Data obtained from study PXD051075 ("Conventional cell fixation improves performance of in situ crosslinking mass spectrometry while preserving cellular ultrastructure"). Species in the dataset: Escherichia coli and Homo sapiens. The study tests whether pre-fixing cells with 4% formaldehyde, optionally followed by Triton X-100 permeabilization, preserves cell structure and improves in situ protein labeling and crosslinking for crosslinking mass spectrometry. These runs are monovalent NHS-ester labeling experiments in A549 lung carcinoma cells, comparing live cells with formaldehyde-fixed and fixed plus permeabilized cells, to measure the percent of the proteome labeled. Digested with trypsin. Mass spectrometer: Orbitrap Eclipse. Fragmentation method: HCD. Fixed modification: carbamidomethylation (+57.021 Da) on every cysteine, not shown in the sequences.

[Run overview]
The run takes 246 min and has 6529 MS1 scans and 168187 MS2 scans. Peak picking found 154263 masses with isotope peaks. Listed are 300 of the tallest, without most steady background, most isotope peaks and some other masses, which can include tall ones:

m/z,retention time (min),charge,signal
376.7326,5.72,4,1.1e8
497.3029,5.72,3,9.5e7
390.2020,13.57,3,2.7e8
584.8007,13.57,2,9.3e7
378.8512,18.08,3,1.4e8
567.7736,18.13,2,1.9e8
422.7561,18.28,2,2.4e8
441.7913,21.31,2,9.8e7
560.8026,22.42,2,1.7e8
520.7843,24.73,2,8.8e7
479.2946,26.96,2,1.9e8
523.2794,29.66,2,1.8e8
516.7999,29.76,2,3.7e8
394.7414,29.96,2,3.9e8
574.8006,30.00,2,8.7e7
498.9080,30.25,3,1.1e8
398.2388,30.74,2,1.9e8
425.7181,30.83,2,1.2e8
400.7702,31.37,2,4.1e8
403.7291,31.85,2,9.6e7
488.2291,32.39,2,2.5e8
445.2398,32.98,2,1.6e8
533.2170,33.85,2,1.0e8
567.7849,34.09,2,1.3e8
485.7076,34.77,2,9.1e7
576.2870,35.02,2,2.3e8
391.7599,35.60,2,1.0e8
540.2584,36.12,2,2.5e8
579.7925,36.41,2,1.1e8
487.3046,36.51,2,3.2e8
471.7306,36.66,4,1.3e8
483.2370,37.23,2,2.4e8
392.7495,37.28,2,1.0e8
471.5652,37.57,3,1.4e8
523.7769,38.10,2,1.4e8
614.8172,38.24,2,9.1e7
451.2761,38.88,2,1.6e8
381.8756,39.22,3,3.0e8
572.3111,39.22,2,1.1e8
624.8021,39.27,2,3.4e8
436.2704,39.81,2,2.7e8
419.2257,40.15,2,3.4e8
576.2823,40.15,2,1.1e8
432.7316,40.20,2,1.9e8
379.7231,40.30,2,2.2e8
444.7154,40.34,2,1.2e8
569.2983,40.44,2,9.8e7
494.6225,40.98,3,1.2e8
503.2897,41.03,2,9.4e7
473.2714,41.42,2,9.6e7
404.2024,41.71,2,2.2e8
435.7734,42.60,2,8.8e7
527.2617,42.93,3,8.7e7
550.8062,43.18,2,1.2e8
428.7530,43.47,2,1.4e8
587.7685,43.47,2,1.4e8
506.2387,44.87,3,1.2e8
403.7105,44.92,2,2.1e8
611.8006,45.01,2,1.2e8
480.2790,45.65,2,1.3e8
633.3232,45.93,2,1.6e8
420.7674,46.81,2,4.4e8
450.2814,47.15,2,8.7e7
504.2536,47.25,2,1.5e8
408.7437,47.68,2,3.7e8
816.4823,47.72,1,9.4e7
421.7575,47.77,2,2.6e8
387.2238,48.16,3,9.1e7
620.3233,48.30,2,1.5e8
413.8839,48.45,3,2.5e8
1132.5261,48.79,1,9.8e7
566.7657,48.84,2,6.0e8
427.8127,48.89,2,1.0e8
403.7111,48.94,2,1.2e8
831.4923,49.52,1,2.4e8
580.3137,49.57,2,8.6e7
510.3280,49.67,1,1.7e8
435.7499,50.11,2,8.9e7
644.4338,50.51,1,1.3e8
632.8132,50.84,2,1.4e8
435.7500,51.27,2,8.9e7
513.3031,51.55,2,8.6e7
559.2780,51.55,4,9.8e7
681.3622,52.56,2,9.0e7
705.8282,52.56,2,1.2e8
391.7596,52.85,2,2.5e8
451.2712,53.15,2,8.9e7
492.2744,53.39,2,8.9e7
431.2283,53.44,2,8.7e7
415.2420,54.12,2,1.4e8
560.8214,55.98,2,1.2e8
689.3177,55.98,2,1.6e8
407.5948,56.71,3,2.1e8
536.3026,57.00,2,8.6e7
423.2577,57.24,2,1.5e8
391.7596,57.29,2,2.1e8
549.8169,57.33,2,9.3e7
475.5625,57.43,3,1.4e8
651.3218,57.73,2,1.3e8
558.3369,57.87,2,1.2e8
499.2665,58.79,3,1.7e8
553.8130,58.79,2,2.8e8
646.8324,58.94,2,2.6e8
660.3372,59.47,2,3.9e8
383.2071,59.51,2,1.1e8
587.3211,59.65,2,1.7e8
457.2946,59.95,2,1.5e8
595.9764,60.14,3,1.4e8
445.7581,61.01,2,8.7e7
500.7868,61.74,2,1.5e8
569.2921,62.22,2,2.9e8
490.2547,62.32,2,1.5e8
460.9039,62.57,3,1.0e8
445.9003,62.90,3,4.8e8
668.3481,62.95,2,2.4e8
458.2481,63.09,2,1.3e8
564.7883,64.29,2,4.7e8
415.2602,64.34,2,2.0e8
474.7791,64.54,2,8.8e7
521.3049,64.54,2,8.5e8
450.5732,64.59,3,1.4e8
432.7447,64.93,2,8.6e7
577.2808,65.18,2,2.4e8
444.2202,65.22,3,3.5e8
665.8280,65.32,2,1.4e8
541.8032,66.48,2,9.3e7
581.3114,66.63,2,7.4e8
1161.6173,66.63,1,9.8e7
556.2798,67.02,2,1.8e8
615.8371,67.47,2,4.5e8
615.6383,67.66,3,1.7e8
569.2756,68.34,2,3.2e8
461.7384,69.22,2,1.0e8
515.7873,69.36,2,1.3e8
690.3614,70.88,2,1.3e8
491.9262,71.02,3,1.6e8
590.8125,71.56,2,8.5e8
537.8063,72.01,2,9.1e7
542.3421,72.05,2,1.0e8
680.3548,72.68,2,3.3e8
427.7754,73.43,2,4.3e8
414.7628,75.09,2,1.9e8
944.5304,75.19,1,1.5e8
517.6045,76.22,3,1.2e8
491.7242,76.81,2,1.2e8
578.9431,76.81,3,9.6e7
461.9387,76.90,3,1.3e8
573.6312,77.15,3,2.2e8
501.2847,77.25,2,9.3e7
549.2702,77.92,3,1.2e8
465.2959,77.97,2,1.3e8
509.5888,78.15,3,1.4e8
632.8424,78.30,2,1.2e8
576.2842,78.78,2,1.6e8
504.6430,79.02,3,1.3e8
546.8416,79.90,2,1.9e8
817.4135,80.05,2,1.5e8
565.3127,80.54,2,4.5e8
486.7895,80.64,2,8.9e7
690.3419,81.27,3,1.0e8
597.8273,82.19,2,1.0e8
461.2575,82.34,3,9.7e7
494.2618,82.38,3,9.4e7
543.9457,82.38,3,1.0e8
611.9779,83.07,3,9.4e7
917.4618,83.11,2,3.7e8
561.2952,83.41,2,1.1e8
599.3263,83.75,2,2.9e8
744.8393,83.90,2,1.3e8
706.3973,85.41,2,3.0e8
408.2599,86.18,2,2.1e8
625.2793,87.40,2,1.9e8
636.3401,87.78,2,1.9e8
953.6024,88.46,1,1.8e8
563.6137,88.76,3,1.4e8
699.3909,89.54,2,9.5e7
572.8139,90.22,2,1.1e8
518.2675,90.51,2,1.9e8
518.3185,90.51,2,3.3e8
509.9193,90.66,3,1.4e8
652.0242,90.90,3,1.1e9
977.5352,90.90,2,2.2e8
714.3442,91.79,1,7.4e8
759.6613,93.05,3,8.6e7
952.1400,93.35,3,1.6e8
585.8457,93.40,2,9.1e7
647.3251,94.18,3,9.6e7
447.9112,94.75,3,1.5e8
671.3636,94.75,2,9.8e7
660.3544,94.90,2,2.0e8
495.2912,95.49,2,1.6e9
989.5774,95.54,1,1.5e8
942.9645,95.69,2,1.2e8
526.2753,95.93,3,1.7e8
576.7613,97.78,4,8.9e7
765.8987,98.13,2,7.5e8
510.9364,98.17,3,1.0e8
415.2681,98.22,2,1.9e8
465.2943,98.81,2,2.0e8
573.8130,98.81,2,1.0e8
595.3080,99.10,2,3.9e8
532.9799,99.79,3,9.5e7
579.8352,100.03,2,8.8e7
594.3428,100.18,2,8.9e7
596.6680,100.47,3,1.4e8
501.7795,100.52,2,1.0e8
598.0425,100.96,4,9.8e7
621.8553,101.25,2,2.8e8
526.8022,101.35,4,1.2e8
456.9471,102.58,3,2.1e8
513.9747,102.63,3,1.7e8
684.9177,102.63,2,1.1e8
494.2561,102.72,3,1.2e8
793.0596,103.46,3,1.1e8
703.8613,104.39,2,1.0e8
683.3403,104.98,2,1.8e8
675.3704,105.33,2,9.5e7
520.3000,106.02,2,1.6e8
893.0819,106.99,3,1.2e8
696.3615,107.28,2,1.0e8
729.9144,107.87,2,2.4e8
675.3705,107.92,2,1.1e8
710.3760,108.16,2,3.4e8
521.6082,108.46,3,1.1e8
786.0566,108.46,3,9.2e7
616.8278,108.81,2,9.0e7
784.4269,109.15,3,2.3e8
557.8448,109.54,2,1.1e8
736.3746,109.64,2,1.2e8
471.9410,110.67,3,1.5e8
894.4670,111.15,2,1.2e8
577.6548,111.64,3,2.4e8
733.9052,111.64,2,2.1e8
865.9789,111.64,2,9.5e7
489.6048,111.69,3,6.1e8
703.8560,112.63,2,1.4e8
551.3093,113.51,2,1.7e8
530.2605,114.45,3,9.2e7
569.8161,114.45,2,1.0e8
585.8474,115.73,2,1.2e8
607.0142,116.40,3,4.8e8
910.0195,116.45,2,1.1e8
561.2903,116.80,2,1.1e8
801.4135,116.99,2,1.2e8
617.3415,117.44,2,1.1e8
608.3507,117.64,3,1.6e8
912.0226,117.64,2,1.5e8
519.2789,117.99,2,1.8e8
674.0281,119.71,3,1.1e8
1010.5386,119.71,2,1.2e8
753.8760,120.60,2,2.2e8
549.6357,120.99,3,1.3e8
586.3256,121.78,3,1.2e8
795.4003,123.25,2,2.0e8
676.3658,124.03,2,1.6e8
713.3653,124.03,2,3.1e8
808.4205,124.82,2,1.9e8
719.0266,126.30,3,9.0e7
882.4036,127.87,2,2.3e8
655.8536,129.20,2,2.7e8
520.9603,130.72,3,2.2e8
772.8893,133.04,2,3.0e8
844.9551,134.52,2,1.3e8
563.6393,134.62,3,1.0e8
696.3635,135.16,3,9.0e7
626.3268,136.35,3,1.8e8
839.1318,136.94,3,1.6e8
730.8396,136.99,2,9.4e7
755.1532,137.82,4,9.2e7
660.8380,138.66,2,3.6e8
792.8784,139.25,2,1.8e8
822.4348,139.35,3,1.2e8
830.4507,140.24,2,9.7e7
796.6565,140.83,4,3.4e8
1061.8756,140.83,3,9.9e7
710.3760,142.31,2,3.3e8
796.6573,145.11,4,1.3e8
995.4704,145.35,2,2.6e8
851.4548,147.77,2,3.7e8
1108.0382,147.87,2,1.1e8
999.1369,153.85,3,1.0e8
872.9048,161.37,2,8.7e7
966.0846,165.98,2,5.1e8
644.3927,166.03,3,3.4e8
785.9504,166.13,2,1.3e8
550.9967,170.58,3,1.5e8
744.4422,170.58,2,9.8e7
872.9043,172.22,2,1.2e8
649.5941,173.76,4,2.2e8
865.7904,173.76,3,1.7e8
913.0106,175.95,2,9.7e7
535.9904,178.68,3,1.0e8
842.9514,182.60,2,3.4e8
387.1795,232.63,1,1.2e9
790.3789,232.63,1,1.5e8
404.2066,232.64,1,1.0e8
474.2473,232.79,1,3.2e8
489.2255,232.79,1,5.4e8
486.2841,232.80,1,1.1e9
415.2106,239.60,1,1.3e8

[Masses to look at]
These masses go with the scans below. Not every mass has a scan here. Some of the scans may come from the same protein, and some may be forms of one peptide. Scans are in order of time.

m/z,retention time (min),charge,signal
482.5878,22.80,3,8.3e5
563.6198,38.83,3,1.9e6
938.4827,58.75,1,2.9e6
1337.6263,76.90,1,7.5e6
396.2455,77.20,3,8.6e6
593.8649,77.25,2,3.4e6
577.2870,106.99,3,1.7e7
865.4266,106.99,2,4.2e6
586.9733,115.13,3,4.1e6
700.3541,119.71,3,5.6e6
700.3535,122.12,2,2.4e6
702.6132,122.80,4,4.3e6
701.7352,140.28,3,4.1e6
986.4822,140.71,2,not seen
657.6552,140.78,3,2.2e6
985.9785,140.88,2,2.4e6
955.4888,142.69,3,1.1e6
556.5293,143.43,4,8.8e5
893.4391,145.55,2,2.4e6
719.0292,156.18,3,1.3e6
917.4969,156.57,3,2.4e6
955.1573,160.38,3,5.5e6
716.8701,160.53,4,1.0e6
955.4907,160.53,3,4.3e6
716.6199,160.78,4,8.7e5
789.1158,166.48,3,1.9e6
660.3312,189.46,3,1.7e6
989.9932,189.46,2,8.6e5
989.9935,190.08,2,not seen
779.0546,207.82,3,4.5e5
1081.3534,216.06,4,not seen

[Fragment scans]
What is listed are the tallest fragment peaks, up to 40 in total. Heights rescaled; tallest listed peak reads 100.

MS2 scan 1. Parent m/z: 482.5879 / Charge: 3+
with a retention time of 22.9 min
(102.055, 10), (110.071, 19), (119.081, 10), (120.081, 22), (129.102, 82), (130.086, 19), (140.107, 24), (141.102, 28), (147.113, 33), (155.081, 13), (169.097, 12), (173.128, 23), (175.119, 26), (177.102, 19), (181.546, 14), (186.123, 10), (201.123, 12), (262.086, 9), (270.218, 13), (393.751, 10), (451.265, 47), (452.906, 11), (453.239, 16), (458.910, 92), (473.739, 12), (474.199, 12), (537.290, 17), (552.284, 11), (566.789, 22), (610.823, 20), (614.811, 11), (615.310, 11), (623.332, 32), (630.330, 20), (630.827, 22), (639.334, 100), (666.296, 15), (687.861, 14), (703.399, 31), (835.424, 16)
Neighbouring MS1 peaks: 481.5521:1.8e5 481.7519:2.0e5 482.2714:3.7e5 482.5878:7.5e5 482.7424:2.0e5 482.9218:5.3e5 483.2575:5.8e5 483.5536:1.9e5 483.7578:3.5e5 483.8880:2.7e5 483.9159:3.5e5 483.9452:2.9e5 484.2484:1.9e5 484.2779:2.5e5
Best candidate: APGFGDN(deam)RKNQLK [good, 90%]; or APGFGDNRKN(deam)QLK [speculative, 10%]
Protein: 60 kDa heat shock protein, mitochondrial (HSPD1, P10809)
Labelled peaks (top candidate): y11^2 (639.334) | y12^3 (458.910) | y1-H2O (129.102) | y7^2 (451.265) | y1 (147.113) | a2 (141.102) | y11-NH3^2 (630.827) | imm(F) (120.081) | y11-H2O^2 (630.330) | y10^2 (610.823) | y1-NH3 (130.086) | y9^2 (537.290) | y12^2 (687.861) | int PGFGD (474.199) | b2 (169.097) | y6^2 (393.751)

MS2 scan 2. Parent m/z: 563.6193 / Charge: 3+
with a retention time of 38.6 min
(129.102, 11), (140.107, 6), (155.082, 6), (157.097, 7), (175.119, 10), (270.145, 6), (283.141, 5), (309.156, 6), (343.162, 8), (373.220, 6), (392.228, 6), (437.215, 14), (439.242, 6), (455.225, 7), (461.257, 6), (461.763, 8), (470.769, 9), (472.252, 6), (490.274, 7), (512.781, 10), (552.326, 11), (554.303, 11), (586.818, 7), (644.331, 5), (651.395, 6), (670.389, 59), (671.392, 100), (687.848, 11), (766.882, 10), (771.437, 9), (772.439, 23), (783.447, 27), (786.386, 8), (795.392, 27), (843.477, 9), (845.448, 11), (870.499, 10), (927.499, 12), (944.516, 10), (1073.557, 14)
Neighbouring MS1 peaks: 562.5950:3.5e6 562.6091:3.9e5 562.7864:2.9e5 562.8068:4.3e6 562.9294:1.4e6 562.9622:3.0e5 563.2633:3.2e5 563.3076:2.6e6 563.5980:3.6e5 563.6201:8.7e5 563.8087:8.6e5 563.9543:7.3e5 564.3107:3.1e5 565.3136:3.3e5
Best candidate: VGGTSDVEVNEK(prop)KDR [tentative, 50%]; or VGGTSDVEVNEKK(prop)DR [speculative, 35%]
Protein: 60 kDa heat shock protein, mitochondrial (HSPD1, P10809)
Labelled peaks (top candidate): y14^2 (795.392) | y8 (1073.557) | y6 (845.448) | a2 (129.102) | y11^2 (687.848) | y1 (175.119) | y13^2 (766.882) | y7 (944.516) | int EVN (343.162) | y14-H2O^2 (786.386) | b2 (157.097) | y9^2 (586.818) | y10^2 (644.331)

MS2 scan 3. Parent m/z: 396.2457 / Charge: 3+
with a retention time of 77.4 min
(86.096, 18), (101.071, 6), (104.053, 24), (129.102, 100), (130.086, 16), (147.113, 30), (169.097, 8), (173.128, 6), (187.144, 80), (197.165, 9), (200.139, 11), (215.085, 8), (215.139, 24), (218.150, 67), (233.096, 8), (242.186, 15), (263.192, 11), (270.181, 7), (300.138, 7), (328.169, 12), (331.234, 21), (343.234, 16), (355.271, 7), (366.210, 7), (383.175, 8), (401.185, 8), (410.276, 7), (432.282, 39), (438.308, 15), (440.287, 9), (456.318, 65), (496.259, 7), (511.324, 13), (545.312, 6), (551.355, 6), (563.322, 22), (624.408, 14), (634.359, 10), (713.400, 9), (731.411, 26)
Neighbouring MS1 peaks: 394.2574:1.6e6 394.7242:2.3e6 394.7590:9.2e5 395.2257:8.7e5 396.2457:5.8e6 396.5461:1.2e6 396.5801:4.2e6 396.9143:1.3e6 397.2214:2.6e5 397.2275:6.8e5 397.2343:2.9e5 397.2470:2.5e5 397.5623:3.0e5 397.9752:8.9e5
Best candidate: TLKIPAMTIAK [firm, 99%]
Protein: 60 kDa heat shock protein, mitochondrial (HSPD1, P10809)
Labelled peaks: y1-H2O (129.102) | a2 (187.144) | y2 (218.150) | b4 (456.318) | y4 (432.282) | y1 (147.113) | y7 (731.411) | imm(M) (104.053) | b2 (215.139) | y5 (563.322) | y3 (331.234) | imm(L/I) (86.096) | y1-NH3 (130.086) | b3 (343.234) | b4-H2O (438.308) | int LK (242.186) | b6 (624.408) | y2-H2O (200.139) | y6 (634.359) | y7-H2O (713.400) | int PA (169.097) | int PAMT (401.185) | int MT-H2O (215.085) | int MT (233.096) | y7^2 (366.210) | int LKI (355.271) | int KIPA (410.276) | int PAM (300.138) | y5-H2O (545.312)

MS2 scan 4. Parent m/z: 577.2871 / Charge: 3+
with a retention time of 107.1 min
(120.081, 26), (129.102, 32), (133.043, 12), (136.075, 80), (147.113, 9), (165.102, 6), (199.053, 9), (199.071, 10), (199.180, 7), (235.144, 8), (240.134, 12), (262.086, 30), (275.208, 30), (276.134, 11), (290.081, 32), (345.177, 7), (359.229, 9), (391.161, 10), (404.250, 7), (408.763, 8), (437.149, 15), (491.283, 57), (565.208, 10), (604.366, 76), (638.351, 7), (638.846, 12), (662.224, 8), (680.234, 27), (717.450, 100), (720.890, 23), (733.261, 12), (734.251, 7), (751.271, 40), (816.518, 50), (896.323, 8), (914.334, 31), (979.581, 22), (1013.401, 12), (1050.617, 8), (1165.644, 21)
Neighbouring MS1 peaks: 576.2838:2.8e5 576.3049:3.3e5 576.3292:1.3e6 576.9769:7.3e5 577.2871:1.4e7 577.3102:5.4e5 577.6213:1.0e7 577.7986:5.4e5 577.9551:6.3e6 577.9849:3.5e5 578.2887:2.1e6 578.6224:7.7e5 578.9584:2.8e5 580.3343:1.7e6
Best candidate: CEFQDAYVLLSEKK [firm, 99%]
Protein: 60 kDa heat shock protein, mitochondrial (HSPD1, P10809)
Labelled peaks: y6 (717.450) | imm(Y) (136.075) | y5 (604.366) | y4 (491.283) | y7 (816.518) | b6 (751.271) | b2 (290.081) | y1-H2O (129.102) | b7 (914.334) | y2 (275.208) | a2 (262.086) | b5 (680.234) | imm(F) (120.081) | y12^2 (720.890) | y8 (979.581) | y10 (1165.644) | b3 (437.149) | b8 (1013.401) | b6-H2O (733.261) | a1 (133.043) | y11-NH3^2 (638.846) | int FQ (276.134) | int FQD (391.161) | b4 (565.208) | y6^2 (359.229) | y1 (147.113) | y9 (1050.617) | b5-H2O (662.224) | b7-H2O (896.323) | y7^2 (408.763) | b6-NH3 (734.251) | int SEK (345.177) | y3 (404.250) | y11-H2O^2 (638.351)

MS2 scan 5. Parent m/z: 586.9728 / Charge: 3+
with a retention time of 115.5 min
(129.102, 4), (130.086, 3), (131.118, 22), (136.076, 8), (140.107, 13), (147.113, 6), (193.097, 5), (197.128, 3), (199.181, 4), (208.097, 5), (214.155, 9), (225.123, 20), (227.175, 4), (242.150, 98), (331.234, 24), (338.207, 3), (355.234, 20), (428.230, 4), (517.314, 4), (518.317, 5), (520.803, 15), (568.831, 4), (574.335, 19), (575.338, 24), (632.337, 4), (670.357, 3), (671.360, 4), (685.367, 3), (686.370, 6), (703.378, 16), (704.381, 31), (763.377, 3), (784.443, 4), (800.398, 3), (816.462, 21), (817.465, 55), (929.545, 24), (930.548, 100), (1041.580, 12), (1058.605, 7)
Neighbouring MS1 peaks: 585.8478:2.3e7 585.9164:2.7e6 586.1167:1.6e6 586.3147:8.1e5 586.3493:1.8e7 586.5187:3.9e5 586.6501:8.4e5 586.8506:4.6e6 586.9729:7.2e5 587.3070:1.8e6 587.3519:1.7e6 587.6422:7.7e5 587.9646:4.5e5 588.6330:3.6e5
Best candidate: GYISPYFINTSK(prop)GQK [speculative, 35%]; or QAGPASVPLRTEEEFK [speculative, 10%]
Protein: 60 kDa heat shock protein, mitochondrial (HSPD1, P10809), if the peptide is right
Labelled peaks (top candidate): y6 (704.381) | imm(Y) (136.076) | y1 (147.113) | y6-H2O (686.370) | a2 (193.097) | y1-H2O (129.102) | y1-NH3 (130.086)

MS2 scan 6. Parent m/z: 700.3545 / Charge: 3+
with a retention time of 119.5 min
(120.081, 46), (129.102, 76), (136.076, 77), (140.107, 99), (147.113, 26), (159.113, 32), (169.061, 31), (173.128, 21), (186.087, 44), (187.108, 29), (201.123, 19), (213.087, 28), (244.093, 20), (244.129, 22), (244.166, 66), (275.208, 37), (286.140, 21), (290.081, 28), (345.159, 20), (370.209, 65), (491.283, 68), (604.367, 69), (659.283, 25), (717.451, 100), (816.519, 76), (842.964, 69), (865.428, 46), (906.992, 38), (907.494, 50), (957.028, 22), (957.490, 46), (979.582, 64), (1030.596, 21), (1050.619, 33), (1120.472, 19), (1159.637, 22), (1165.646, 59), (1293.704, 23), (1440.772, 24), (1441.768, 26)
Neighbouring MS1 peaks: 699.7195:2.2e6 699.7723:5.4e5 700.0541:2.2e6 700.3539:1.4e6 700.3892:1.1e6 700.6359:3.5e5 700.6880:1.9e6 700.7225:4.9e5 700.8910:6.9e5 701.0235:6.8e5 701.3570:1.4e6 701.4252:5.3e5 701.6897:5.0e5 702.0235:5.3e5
Relative to scan 4, the neutral mass is about 369.20 Da heavier. Recurring here: that scan's y2, y4, y5, y6, y7, y8, y9 and y10. Shifted by that mass: scan 4's b2 to 659.283 (b5 here), b6 to 1120.472 (b9 here).
Best candidate: GQK(prop)CEFQDAYVLLSEKK [good, 90%]
Protein: 60 kDa heat shock protein, mitochondrial (HSPD1, P10809)
Labelled peaks: y6 (717.451) | imm(Y) (136.076) | y1-H2O (129.102) | y7 (816.519) | y5 (604.367) | y4 (491.283) | b3 (370.209) | y8 (979.582) | y10 (1165.646) | y15^2 (957.490) | y14^2 (865.428) | imm(F) (120.081) | b2 (186.087) | y2 (275.208) | y9 (1050.619) | b2-NH3 (169.061) | int CE (290.081) | y12 isotope (1441.768) | y1 (147.113) | b5 (659.283) | y12 (1440.772) | y11 (1293.704) | int LS-CO (173.128) | int QD (244.093) | int K(prop)C (345.159) | int LS (201.123) | b9 (1120.472)

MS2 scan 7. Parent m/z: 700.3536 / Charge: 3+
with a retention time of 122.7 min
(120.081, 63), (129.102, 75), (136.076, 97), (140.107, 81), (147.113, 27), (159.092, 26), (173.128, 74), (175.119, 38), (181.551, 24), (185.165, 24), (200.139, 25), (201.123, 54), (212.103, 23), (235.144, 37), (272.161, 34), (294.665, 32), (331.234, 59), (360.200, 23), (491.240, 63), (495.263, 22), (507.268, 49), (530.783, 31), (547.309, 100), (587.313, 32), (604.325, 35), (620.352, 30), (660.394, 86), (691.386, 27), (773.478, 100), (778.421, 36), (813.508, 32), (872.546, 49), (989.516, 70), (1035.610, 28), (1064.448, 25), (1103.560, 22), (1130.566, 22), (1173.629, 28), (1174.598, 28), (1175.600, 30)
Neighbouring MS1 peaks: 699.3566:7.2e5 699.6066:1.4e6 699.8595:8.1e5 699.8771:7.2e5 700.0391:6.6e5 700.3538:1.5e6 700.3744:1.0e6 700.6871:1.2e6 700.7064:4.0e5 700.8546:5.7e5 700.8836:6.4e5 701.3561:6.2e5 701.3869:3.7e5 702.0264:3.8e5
Best candidate: GQKCEFQDAYVLLSEK(prop)K [tentative, 40%]
Protein: 60 kDa heat shock protein, mitochondrial (HSPD1, P10809), if the peptide is right
Labelled peaks: y6 (773.478) | y4 (547.309) | imm(Y) (136.076) | y5 (660.394) | y1-H2O (129.102) | imm(F) (120.081) | y2 (331.234) | y7 (872.546) | y8 (1035.610) | y1 (147.113) | b9 (1064.448)

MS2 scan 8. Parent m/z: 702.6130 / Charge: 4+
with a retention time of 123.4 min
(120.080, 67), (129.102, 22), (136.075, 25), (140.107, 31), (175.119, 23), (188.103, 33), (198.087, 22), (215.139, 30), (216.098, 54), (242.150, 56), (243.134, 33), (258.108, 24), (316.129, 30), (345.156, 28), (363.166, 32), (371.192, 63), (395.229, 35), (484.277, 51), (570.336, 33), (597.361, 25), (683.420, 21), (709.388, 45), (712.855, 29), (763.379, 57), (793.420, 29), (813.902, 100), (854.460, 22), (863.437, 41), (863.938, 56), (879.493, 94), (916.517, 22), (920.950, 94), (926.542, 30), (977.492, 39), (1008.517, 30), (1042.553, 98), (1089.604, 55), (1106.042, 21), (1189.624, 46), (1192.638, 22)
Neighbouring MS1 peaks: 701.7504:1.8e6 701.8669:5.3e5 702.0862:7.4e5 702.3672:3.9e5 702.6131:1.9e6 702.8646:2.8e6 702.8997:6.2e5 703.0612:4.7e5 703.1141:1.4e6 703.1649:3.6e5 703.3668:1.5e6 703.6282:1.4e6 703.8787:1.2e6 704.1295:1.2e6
Best candidate: IQEIIEQLDVTTSEYEKEKLNER [firm, 99%]
Protein: 60 kDa heat shock protein, mitochondrial (HSPD1, P10809)
Labelled peaks: y13^2 (813.902) | y15^2 (920.950) | b3 (371.192) | y12^2 (763.379) | b2 (242.150) | y14^2 isotope (863.938) | b4 (484.277) | y14^2 (863.437) | y16^2 (977.492) | int EI (243.134) | int EI-CO (215.139) | y11^2 (712.855) | imm(Y) (136.075) | b5 (597.361) | int QE (258.108) | y1 (175.119) | y7 (916.517) | b7 (854.460) | y18^2 (1106.042)

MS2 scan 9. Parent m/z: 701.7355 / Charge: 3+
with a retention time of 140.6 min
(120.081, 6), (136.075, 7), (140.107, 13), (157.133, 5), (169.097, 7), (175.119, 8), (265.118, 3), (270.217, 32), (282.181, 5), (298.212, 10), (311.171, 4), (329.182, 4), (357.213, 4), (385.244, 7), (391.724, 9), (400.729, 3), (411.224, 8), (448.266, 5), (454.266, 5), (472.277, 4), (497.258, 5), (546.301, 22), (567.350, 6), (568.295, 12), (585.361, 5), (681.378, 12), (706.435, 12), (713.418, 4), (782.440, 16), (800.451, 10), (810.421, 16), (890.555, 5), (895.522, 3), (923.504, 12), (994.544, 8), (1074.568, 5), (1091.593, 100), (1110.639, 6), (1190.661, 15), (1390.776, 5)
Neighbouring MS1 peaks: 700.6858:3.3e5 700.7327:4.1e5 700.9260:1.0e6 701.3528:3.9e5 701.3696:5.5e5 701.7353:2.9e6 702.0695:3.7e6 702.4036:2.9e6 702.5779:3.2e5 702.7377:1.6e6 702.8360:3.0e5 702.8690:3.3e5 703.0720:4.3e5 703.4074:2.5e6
Best candidate: (prop)-KISSIQSIVPALEIANAHR [fair, 70%]; or K(prop)ISSIQSIVPALEIANAHR [speculative, 20%]
Protein: 60 kDa heat shock protein, mitochondrial (HSPD1, P10809)
Labelled peaks (top candidate): y10 (1091.593) | a2 (270.217) | y10^2 (546.301) | y7 (810.421) | b7-H2O (782.440) | y11 (1190.661) | y6 (681.378) | y8 (923.504) | y5 (568.295) | b2 (298.212) | b7 (800.451) | b7-H2O^2 (391.724) | y1 (175.119) | y9 (994.544) | int PALE (411.224) | int PA (169.097) | b3 (385.244) | b5-H2O (567.350) | b8-H2O^2 (448.266) | y4 (497.258) | int PAL (282.181) | b5 (585.361) | y10-NH3 (1074.568) | b4-H2O (454.266) | a1 (157.133) | y13 (1390.776) | b6 (713.418) | int SIQ-H2O (311.171) | b6^2 (357.213) | int SIQ (329.182) | b4 (472.277) | b8-H2O (895.522) | b7^2 (400.729)

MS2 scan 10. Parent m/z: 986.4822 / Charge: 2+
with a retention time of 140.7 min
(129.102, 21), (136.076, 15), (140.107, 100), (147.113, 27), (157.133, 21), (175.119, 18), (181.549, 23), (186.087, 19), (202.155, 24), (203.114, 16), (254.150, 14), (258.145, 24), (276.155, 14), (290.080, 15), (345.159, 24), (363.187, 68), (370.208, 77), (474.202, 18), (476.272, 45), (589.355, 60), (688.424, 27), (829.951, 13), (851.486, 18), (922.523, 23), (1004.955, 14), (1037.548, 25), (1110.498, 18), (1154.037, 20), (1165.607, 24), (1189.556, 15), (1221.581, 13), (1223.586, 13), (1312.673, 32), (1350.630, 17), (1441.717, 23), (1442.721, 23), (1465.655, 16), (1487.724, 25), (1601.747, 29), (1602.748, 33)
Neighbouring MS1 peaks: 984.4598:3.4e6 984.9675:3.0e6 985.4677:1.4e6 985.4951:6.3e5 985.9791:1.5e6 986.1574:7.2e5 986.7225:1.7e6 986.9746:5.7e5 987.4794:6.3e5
Best candidate: GQK(prop)CEFQDAYVLLSEK with an M+1 precursor [good, 90%]
Protein: 60 kDa heat shock protein, mitochondrial (HSPD1, P10809)
Labelled peaks: b3 (370.208) | y3 (363.187) | y5 (589.355) | y4 (476.272) | y13 isotope (1602.748) | y11 (1312.673) | y13 (1601.747) | y6 (688.424) | y1 (147.113) | y9 (1037.548) | y10 (1165.607) | y2-H2O (258.145) | int K(prop)C (345.159) | y8 (922.523) | y12 isotope (1442.721) | y12 (1441.717) | y1-H2O (129.102) | b2 (186.087) | int K(prop)CE (474.202) | y7 (851.486) | int CE (290.080) | imm(Y) (136.076) | y2 (276.155)

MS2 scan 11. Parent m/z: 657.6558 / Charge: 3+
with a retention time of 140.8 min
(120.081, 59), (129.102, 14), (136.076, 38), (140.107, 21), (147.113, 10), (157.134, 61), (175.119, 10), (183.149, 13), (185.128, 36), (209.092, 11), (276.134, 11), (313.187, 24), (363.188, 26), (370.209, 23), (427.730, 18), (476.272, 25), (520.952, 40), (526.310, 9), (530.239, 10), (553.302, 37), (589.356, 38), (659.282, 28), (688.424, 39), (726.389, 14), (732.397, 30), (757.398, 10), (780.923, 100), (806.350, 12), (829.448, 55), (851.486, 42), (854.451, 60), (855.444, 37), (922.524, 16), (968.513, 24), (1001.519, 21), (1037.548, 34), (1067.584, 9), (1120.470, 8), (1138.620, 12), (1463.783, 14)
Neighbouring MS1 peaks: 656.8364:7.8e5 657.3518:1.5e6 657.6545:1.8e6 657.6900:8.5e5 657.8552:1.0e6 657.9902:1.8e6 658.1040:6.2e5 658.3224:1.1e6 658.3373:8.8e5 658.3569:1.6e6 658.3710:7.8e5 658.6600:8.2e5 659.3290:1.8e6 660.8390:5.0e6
Compared with scan 6, the neutral mass is about 128.10 Da lighter. Shared peaks include scan 6's b3, b5, b9 and y1. Moved by the same mass: that scan's y4 to 363.188 (y3 here), y5 to 476.272 (y4 here), y6 to 589.356 (y5 here), y7 to 688.424 (y6 here), y8 to 851.486 (y7 here).
Best candidate: GQK(prop)CEFQDAYVLLSEK [good, 90%]
Protein: 60 kDa heat shock protein, mitochondrial (HSPD1, P10809)
Labelled peaks: imm(F) (120.081) | y7 (851.486) | y6 (688.424) | y5 (589.356) | imm(Y) (136.076) | y9 (1037.548) | b5 (659.282) | y3 (363.188) | y4 (476.272) | b3 (370.209) | y8 (922.524) | y1-H2O (129.102) | b6 (806.350) | b4 (530.239) | y1 (147.113) | b9 (1120.470)

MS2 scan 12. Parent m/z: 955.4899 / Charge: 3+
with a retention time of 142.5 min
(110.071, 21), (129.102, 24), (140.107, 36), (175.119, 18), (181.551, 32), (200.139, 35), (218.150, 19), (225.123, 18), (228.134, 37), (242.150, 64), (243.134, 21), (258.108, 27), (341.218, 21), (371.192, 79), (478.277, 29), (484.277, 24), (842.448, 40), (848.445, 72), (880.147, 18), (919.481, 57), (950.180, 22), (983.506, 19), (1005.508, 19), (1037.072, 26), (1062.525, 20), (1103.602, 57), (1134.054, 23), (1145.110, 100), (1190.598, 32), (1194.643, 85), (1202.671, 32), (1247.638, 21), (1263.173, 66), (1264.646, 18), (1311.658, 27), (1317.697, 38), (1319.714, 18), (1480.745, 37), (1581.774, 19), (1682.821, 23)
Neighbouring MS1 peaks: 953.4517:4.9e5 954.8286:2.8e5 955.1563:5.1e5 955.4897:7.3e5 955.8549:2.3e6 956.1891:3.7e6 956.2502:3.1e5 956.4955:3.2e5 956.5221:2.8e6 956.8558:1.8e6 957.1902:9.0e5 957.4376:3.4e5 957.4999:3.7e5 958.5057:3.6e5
Best candidate: IQEIIEQLDVTTSEYEK(prop)EKLNER with an M+1 precursor [speculative, 25%]; or IQEIIEQLDVTTSEYEKEK(prop)LNER with an M+1 precursor [speculative, 15%]
Protein: 60 kDa heat shock protein, mitochondrial (HSPD1, P10809), if the peptide is right
Labelled peaks (top candidate): b3 (371.192) | b2 (242.150) | y19^2 (1190.598) | y21^2 (1311.658) | b4 (484.277) | y13 (1682.821) | y18^2 (1134.054) | y12 (1581.774) | y16^2 (1005.508) | y1 (175.119) | y9 (1264.646) | b2-NH3 (225.123)

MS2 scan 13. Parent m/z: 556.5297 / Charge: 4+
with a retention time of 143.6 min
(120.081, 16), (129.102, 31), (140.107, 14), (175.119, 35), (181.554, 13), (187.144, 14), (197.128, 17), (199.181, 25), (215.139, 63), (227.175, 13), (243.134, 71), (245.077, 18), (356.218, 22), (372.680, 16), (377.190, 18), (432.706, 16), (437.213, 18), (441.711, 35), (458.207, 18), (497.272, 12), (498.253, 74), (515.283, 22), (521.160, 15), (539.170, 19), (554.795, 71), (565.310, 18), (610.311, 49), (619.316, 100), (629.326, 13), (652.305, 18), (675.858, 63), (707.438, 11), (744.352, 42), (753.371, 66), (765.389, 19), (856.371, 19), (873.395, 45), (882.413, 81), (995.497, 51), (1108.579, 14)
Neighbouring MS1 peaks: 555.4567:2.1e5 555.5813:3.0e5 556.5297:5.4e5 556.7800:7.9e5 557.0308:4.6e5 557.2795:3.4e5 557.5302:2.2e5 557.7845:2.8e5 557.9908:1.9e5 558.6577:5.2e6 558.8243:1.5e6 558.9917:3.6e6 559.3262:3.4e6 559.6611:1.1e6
Best candidate: DGKTLNDELEIIEGMKFDR [firm, 99%]
Protein: 60 kDa heat shock protein, mitochondrial (HSPD1, P10809)
Labelled peaks: y10^2 (619.316) | y7 (882.413) | y8^2 (498.253) | y9^2 (554.795) | int EL (243.134) | y6 (753.371) | y11^2 (675.858) | int TL (215.139) | y8 (995.497) | y10-H2O^2 (610.311) | b8 (873.395) | b7 (744.352) | y7^2 (441.711) | y1 (175.119) | int II-CO (199.181) | int LEI (356.218) | b5 (515.283) | b8-NH3 (856.371) | int DE (245.077) | y6^2 (377.190) | y3 (437.213) | y4 (565.310) | int TL-H2O (197.128) | y7-H2O^2 (432.706) | b7^2 (372.680) | imm(F) (120.081) | int TL-CO (187.144) | y9 (1108.579) | b6 (629.326) | int II (227.175) | b5-H2O (497.272)

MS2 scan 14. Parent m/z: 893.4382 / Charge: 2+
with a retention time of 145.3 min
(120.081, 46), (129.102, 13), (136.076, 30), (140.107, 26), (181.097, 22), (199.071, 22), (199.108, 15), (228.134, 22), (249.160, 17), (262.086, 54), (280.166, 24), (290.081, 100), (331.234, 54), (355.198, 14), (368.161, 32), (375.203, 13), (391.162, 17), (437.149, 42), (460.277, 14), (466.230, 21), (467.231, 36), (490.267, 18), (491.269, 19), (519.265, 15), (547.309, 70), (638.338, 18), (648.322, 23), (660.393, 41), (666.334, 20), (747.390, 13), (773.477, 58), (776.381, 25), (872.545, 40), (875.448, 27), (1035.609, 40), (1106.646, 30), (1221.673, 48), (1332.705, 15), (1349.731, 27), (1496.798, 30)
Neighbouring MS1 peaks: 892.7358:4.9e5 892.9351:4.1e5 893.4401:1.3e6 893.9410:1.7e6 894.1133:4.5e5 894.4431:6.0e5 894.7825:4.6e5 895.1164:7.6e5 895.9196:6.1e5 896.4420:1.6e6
Against scan 4, the neutral mass is about 56.02 Da heavier. Recurring here: that scan's b2 and b3. Moved by the same mass: that scan's y2 to 331.234, y3 to 460.277, y4 to 547.309, y5 to 660.393, y6 to 773.477.
Best candidate: CEFQDAYVLLSEK(prop)K [good, 90%]
Protein: 60 kDa heat shock protein, mitochondrial (HSPD1, P10809)
Labelled peaks: b2 (290.081) | y4 (547.309) | y6 (773.477) | a2 (262.086) | y2 (331.234) | y10 (1221.673) | imm(F) (120.081) | b3 (437.149) | y5 (660.393) | y7 (872.545) | y8 (1035.609) | y12 (1496.798) | imm(Y) (136.076) | y9 (1106.646) | y11 (1349.731) | int FQD (391.162) | y11-NH3 (1332.705) | y3 (460.277) | y1-H2O (129.102)

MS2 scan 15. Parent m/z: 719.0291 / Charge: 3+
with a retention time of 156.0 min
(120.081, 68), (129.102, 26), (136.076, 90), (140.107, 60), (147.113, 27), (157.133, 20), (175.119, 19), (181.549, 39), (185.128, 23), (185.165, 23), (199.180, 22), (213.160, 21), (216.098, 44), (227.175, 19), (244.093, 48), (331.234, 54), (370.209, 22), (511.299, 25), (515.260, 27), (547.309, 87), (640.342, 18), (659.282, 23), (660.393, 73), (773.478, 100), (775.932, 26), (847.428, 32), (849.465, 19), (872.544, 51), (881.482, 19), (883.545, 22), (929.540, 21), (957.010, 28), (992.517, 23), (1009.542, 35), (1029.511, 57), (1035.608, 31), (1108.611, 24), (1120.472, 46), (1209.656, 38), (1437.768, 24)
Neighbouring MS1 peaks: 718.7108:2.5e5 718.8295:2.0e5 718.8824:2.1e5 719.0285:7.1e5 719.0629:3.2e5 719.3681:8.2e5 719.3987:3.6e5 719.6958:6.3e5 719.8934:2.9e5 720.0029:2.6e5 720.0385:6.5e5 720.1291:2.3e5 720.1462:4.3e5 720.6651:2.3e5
Relative to scan 6, this peptide measures about 56.02 Da heavier. The peaks in common include that scan's b3, b5, b9 and y1. Moved by the same mass: that scan's y2 to 331.234, y4 to 547.309, y5 to 660.393, y6 to 773.478, y7 to 872.544.
Best candidate: GQK(prop)CEFQDAYVLLSEK(prop)K [good, 90%]
Protein: 60 kDa heat shock protein, mitochondrial (HSPD1, P10809)
Labelled peaks: y6 (773.478) | imm(Y) (136.076) | y4 (547.309) | y5 (660.393) | imm(F) (120.081) | y2 (331.234) | y7 (872.544) | int QD (244.093) | b9 (1120.472) | int QD-CO (216.098) | y8 (1035.608) | y1 (147.113) | y1-H2O (129.102) | int VL-CO (185.165) | b5 (659.282) | int LL-CO (199.180) | b3 (370.209) | int VL (213.160) | int LL (227.175)

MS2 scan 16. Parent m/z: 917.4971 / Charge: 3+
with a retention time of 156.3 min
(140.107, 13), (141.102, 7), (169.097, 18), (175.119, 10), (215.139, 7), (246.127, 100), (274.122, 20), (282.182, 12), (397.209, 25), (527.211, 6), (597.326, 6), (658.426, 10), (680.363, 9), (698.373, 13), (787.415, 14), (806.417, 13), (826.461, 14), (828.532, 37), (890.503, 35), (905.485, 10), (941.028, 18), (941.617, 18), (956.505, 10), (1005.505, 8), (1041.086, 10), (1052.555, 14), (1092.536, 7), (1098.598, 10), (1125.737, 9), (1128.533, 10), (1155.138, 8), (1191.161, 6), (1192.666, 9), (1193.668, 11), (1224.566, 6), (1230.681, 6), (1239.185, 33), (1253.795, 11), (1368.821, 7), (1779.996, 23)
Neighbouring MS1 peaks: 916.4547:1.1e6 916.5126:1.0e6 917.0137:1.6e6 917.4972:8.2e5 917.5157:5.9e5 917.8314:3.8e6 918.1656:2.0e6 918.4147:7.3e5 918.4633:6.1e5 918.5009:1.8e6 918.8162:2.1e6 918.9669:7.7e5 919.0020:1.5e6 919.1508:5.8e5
Best candidate: CIPALDSLTPANEDQK(prop)IGIEIIKR [good, 90%]
Protein: 60 kDa heat shock protein, mitochondrial (HSPD1, P10809)
Labelled peaks: a2 (246.127) | y7 (828.532) | y15^2 (890.503) | y22^2 (1239.185) | int PALD (397.209) | y15 (1779.996) | b2 (274.122) | y8 (941.617) | y16^2 (941.028) | int PA (169.097) | y22^3 (826.461) | int IPA (282.182) | y10 (1253.795) | y19^2 (1098.598) | y1 (175.119) | y18^2 (1041.086) | y5 (658.426) | y9 (1125.737) | y20^2 (1155.138) | int PA-CO (141.102) | int LT (215.139) | y11 (1368.821) | int PALDSL (597.326) | y22-NH3^2 (1230.681) | int PANED (527.211)

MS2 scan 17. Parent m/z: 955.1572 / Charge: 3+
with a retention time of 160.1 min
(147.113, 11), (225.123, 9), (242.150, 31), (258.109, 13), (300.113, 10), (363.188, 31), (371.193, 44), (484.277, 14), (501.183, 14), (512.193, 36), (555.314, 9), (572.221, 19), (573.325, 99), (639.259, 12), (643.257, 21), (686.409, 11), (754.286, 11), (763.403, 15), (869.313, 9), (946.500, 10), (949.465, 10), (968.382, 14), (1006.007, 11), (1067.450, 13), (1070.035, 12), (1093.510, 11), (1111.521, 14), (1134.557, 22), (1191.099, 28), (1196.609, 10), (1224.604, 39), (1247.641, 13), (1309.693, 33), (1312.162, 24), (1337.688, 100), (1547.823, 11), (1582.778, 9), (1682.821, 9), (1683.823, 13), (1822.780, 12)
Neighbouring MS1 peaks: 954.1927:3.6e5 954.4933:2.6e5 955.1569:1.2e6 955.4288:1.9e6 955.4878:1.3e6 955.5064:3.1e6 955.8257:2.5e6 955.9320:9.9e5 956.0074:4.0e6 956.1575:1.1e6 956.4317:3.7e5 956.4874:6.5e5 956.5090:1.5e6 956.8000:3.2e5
Best candidate: IQEIIEQLDVTTSEYEK(prop)EKLNER [speculative, 15%]; or IQEIIEQLDVTTSEYEKEK(prop)LNER [speculative, 10%]
Protein: 60 kDa heat shock protein, mitochondrial (HSPD1, P10809), if the peptide is right
Labelled peaks (top candidate): b3 (371.193) | b2 (242.150) | b4 (484.277) | y9-NH3 (1247.641) | y13 isotope (1683.823) | precursor-NH3^3 (949.465) | b2-NH3 (225.123) | b14-NH3 (1582.778) | y13 (1682.821)

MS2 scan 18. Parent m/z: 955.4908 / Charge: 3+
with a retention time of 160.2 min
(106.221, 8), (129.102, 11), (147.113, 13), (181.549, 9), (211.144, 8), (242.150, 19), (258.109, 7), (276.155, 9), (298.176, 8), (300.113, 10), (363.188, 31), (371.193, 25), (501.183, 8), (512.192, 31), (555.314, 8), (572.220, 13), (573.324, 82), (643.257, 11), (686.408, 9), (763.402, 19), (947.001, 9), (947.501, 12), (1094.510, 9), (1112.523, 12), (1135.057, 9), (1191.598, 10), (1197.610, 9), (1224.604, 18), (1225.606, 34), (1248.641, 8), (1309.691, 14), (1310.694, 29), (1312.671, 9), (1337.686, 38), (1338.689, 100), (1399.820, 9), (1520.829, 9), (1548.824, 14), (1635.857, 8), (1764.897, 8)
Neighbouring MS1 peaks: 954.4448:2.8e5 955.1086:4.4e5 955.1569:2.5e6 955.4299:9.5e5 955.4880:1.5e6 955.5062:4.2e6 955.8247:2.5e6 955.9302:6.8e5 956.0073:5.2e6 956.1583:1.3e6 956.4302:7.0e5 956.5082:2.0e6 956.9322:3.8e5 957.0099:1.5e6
Best candidate: none found

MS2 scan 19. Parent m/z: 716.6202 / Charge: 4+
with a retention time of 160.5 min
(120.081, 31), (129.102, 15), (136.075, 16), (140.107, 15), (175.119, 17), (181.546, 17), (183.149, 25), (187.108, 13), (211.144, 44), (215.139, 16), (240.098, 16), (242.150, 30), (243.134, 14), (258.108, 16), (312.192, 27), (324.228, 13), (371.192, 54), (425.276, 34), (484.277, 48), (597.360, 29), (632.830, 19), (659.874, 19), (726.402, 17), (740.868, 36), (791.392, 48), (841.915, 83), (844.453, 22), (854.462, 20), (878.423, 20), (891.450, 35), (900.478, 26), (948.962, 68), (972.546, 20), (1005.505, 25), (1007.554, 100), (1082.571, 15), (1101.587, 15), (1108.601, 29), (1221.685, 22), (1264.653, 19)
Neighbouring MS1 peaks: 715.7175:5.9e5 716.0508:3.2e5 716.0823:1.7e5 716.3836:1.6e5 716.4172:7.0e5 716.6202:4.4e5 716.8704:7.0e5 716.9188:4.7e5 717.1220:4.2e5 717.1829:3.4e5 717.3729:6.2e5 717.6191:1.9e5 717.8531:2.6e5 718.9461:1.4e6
Relative to scan 8, this peptide measures about 56.03 Da heavier. Recurring here: scan 8's b2, b3, b4, b5, b7 and y1. Shifted by that mass, divided by the ion's charge: that scan's y7 to 972.546, y11^2 to 740.868, y12^2 to 791.392, y13^2 to 841.915, y14^2 to 891.450.
Best candidate: IQEIIEQLDVTTSEYEKEK(prop)LNER [fair, 80%]; or IQEIIEQLDVTTSEYEK(prop)EKLNER [speculative, 5%]
Protein: 60 kDa heat shock protein, mitochondrial (HSPD1, P10809)
Labelled peaks (top candidate): y13^2 (841.915) | y15^2 (948.962) | b3 (371.192) | b4 (484.277) | y12^2 (791.392) | y11^2 (740.868) | y14^2 (891.450) | b2 (242.150) | b5 (597.360) | y16^2 (1005.505) | y6 (844.453) | b7 (854.462) | y7 (972.546) | y9 (1264.653) | y9^2 (632.830) | y1 (175.119) | b6 (726.402) | int QE (258.108) | imm(Y) (136.075) | int QE-H2O (240.098) | int EI-CO (215.139) | b9 (1082.571) | y8 (1101.587) | int EI (243.134)

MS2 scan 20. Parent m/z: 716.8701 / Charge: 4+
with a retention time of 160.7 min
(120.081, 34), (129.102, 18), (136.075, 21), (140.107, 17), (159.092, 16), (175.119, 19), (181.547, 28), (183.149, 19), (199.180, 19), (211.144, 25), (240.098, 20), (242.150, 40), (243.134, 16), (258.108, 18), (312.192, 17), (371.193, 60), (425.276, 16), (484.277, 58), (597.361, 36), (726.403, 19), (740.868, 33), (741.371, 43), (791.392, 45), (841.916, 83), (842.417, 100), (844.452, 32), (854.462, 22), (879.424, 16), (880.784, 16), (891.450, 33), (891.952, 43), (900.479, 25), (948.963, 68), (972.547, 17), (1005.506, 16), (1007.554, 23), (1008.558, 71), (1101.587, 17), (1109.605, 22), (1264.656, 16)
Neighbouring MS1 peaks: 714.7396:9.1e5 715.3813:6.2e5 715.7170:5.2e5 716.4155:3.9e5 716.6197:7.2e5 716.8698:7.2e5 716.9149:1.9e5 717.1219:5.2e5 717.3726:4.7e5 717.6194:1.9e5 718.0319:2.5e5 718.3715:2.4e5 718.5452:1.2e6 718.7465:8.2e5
Best candidate: IQEIIEQLDVTTSEYEKEK(prop)LNER with an M+1 precursor [good, 85%]; or IQEIIEQLDVTTSEYEK(prop)EKLNER with an M+1 precursor [speculative, 5%]
Protein: 60 kDa heat shock protein, mitochondrial (HSPD1, P10809)
Labelled peaks (top candidate): y13^2 isotope (842.417) | y13^2 (841.916) | y15^2 (948.963) | b3 (371.193) | b4 (484.277) | y12^2 (791.392) | y11^2 isotope (741.371) | y14^2 isotope (891.952) | b2 (242.150) | b5 (597.361) | y14^2 (891.450) | y11^2 (740.868) | y6 (844.452) | b7 (854.462) | imm(Y) (136.075) | int QE-H2O (240.098) | b6 (726.403) | y1 (175.119) | int QE (258.108) | y7 (972.547) | y8 (1101.587) | int EI (243.134) | y9 (1264.656) | y16^2 (1005.506)

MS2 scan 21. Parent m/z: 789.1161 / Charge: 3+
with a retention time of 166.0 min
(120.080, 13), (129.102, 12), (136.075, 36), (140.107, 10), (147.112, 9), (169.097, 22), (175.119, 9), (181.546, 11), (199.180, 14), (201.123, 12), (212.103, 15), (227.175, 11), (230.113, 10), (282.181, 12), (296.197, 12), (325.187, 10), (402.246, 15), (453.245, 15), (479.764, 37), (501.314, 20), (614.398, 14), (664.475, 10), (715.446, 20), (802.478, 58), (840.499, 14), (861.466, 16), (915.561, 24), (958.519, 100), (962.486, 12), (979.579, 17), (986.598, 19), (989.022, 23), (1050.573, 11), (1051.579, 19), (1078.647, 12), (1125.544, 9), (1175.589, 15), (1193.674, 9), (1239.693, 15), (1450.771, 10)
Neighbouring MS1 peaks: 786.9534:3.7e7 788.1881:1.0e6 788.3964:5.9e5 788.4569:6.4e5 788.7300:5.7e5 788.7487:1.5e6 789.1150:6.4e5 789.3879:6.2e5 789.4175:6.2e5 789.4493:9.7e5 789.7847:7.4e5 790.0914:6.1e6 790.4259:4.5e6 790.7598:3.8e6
Best candidate: KPLVIIAEDVDGEALSTLVLNR [firm, 99%]
Protein: 60 kDa heat shock protein, mitochondrial (HSPD1, P10809)
Labelled peaks: y7 (802.478) | y8 (915.561) | y4 (501.314) | y6 (715.446) | y9 (986.598) | b9 (979.579) | y3 (402.246) | y5 (614.398) | b10 (1078.647) | b6 (664.475) | b14 (1450.771) | b11 (1193.674) | y1 (175.119)
Probable second peptide in the scan: LLSSAFDEVYPALPSDVQTAIK (3+, m/z 788.75): y1 (147.112) | b2 (227.175) | y8 (861.466) | y9 (958.519) | b9 (962.486) | b10 (1125.544) | y12 (1239.693)

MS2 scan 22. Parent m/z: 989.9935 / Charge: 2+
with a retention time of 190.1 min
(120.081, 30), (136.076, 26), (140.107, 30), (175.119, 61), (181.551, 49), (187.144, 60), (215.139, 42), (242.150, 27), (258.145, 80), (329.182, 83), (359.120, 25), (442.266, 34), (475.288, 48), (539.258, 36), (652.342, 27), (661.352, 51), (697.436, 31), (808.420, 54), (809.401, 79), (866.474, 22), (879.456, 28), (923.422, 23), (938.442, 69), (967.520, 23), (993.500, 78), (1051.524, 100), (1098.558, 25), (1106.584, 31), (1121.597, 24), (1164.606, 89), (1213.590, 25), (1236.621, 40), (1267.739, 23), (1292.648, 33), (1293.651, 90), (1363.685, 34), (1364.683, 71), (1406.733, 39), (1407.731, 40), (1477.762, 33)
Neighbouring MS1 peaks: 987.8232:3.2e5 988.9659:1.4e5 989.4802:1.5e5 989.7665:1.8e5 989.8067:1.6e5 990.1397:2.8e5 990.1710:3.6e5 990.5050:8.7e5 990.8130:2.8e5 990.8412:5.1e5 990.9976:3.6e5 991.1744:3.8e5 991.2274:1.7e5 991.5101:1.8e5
Best candidate: TLNDELEIIEGMK(prop)FDR [good, 85%]
Protein: 60 kDa heat shock protein, mitochondrial (HSPD1, P10809)
Labelled peaks: y8 (1051.524) | y10 (1293.651) | y9 (1164.606) | b3 (329.182) | y6 (809.401) | y7 (938.442) | y1 (175.119) | a2 (187.144) | b2 (215.139) | y11 isotope (1407.731) | y11 (1406.733) | imm(F) (120.081) | int NDE (359.120)

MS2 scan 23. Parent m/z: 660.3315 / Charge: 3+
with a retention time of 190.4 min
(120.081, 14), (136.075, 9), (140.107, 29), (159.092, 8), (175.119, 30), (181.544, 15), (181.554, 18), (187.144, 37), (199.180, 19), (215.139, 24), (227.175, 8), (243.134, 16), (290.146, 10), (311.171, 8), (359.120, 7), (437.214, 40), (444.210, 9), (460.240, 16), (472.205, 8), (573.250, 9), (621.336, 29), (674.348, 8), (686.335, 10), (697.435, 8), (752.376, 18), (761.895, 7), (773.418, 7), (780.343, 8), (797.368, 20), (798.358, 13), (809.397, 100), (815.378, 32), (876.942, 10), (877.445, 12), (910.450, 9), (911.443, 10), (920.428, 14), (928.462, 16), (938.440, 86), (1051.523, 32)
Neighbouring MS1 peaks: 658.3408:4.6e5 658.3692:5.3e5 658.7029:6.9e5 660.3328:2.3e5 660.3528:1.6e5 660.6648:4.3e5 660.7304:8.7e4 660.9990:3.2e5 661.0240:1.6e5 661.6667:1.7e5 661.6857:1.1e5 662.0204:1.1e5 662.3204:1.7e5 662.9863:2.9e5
The same neutral mass as scan 22, at another charge and at about the same time. Recurring here: scan 22's b2, y1, y6, y7 and y8.
Best candidate: TLNDELEIIEGMK(prop)FDR [good, 90%]
Protein: 60 kDa heat shock protein, mitochondrial (HSPD1, P10809)
Labelled peaks: y6 (809.397) | y7 (938.440) | y3 (437.214) | a2 (187.144) | b7 (815.378) | y8 (1051.523) | y1 (175.119) | y4 (621.336) | b2 (215.139) | b7-H2O (797.368) | int II-CO (199.180) | y5 (752.376) | int EL (243.134) | b8 (928.462) | imm(F) (120.081) | y7-H2O (920.428) | b7-NH3 (798.358) | b6 (686.335) | y2 (290.146) | b8-NH3 (911.443) | b8-H2O (910.450) | b4 (444.210) | b5 (573.250) | int II (227.175) | y4^2 (311.171) | int LNDE (472.205) | int NDE (359.120)

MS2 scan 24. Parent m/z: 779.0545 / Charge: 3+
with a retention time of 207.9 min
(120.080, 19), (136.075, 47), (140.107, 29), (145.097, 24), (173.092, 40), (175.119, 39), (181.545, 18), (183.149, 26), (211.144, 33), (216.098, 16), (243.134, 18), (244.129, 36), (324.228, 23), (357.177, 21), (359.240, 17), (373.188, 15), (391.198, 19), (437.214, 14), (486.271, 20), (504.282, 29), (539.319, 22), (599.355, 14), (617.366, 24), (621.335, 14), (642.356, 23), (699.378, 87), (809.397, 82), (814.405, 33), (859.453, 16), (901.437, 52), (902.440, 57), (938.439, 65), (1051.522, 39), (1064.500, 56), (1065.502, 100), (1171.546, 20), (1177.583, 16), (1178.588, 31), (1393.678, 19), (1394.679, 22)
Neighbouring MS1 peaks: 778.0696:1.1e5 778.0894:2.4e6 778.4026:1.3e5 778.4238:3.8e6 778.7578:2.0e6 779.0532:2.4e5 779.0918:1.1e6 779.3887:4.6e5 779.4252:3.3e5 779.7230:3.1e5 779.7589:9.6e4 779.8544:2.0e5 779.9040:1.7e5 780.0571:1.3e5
Best candidate: DGK(prop)TLNDELEIIEGMK(prop)FDR [tentative, 40%]
Protein: 60 kDa heat shock protein, mitochondrial (HSPD1, P10809), if the peptide is right
Labelled peaks: y6 (809.397) | y7 (938.439) | y1 (175.119) | y8 (1051.522) | b3 (357.177) | b10 (1171.546) | imm(F) (120.080) | int GMK(prop) (373.188) | y4 (621.335) | y3 (437.214)

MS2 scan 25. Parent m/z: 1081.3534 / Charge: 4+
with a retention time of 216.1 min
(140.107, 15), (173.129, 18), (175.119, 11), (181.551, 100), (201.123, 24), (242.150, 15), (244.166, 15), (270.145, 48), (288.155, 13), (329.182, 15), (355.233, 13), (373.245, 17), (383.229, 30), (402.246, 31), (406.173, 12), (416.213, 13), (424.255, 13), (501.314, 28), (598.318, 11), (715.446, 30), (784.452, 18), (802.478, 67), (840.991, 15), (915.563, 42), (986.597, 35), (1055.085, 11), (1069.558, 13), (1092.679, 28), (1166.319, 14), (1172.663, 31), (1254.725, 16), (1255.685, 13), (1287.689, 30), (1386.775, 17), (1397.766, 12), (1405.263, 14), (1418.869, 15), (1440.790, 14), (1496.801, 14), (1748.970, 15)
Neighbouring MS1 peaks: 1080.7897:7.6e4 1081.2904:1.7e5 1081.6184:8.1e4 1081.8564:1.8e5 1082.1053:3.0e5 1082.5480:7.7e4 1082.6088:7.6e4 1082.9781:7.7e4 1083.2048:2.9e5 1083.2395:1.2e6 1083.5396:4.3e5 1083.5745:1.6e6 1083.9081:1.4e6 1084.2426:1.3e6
Best candidate: ISSIQSIVPALEIAN(deam)AHRK(prop)PLVIIAEDVDGEALSTLVLNR [tentative, 40%]
Protein: 60 kDa heat shock protein, mitochondrial (HSPD1, P10809), if the peptide is right
Labelled peaks: y7 (802.478) | b3-H2O (270.145) | y8 (915.563) | y9 (986.597) | y11 (1172.663) | y3 (402.246) | b4-H2O (383.229) | y12 (1287.689) | y6 (715.446) | y4 (501.314) | b2 (201.123) | a2 (173.129) | b23^2 (1254.725) | int SIQ (329.182) | int IQ (242.150) | b3 (288.155) | int SSIQ (416.213) | y1 (175.119) | b6-H2O (598.318)

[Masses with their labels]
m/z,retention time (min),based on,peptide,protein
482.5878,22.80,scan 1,APGFGDN(deam)RKNQLK (site uncertain),HSPD1
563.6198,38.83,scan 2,VGGTSDVEVNEK(prop)KDR (site uncertain),HSPD1
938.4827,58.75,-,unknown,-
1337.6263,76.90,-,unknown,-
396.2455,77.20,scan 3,TLKIPAMTIAK,HSPD1
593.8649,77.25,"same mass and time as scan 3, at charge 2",TLKIPAMTIAK,HSPD1
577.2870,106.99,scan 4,CEFQDAYVLLSEKK,HSPD1
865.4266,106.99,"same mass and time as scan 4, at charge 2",CEFQDAYVLLSEKK,HSPD1
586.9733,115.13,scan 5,GYISPYFINTSK(prop)GQK (only a guess),"HSPD1, if the peptide is right"
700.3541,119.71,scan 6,GQK(prop)CEFQDAYVLLSEKK,HSPD1
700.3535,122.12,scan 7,GQKCEFQDAYVLLSEK(prop)K (only a guess),"HSPD1, if the peptide is right"
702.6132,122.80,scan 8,IQEIIEQLDVTTSEYEKEKLNER,HSPD1
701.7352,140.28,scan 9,(prop)-KISSIQSIVPALEIANAHR (site uncertain),HSPD1
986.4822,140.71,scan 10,GQK(prop)CEFQDAYVLLSEK with an M+1 precursor,HSPD1
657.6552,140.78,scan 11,GQK(prop)CEFQDAYVLLSEK,HSPD1
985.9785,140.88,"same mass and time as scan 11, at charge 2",GQK(prop)CEFQDAYVLLSEK,HSPD1
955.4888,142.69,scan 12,IQEIIEQLDVTTSEYEK(prop)EKLNER with an M+1 precursor (only a guess),"HSPD1, if the peptide is right"
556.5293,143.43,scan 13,DGKTLNDELEIIEGMKFDR,HSPD1
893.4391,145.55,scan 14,CEFQDAYVLLSEK(prop)K,HSPD1
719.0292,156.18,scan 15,GQK(prop)CEFQDAYVLLSEK(prop)K,HSPD1
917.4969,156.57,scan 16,CIPALDSLTPANEDQK(prop)IGIEIIKR,HSPD1
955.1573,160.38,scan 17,IQEIIEQLDVTTSEYEK(prop)EKLNER (only a guess),"HSPD1, if the peptide is right"
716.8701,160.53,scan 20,IQEIIEQLDVTTSEYEKEK(prop)LNER with an M+1 precursor (site uncertain),HSPD1
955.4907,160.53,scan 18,unknown,-
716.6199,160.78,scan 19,IQEIIEQLDVTTSEYEKEK(prop)LNER (site uncertain),HSPD1
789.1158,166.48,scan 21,KPLVIIAEDVDGEALSTLVLNR,HSPD1
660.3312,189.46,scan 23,TLNDELEIIEGMK(prop)FDR,HSPD1
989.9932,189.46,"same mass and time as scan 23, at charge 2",TLNDELEIIEGMK(prop)FDR,HSPD1
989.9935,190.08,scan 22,TLNDELEIIEGMK(prop)FDR,HSPD1
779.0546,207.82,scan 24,DGK(prop)TLNDELEIIEGMK(prop)FDR (only a guess),"HSPD1, if the peptide is right"
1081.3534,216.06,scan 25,ISSIQSIVPALEIAN(deam)AHRK(prop)PLVIIAEDVDGEALSTLVLNR (only a guess),"HSPD1, if the peptide is right"

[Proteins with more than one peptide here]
- Scans 1, 2, 3, 4, 6, 8, 9, 10, 11, 13, 14, 15, 16, 19, 20, 21, 22 and 23: 12 peptides of 60 kDa heat shock protein, mitochondrial (HSPD1, P10809). These scans cover residues 203-221, 234-290, 302-314, 371-393, 406-420 and 447-481 of its 573 residues. Scans 5, 7, 12, 17, 24 and 25 may belong here too.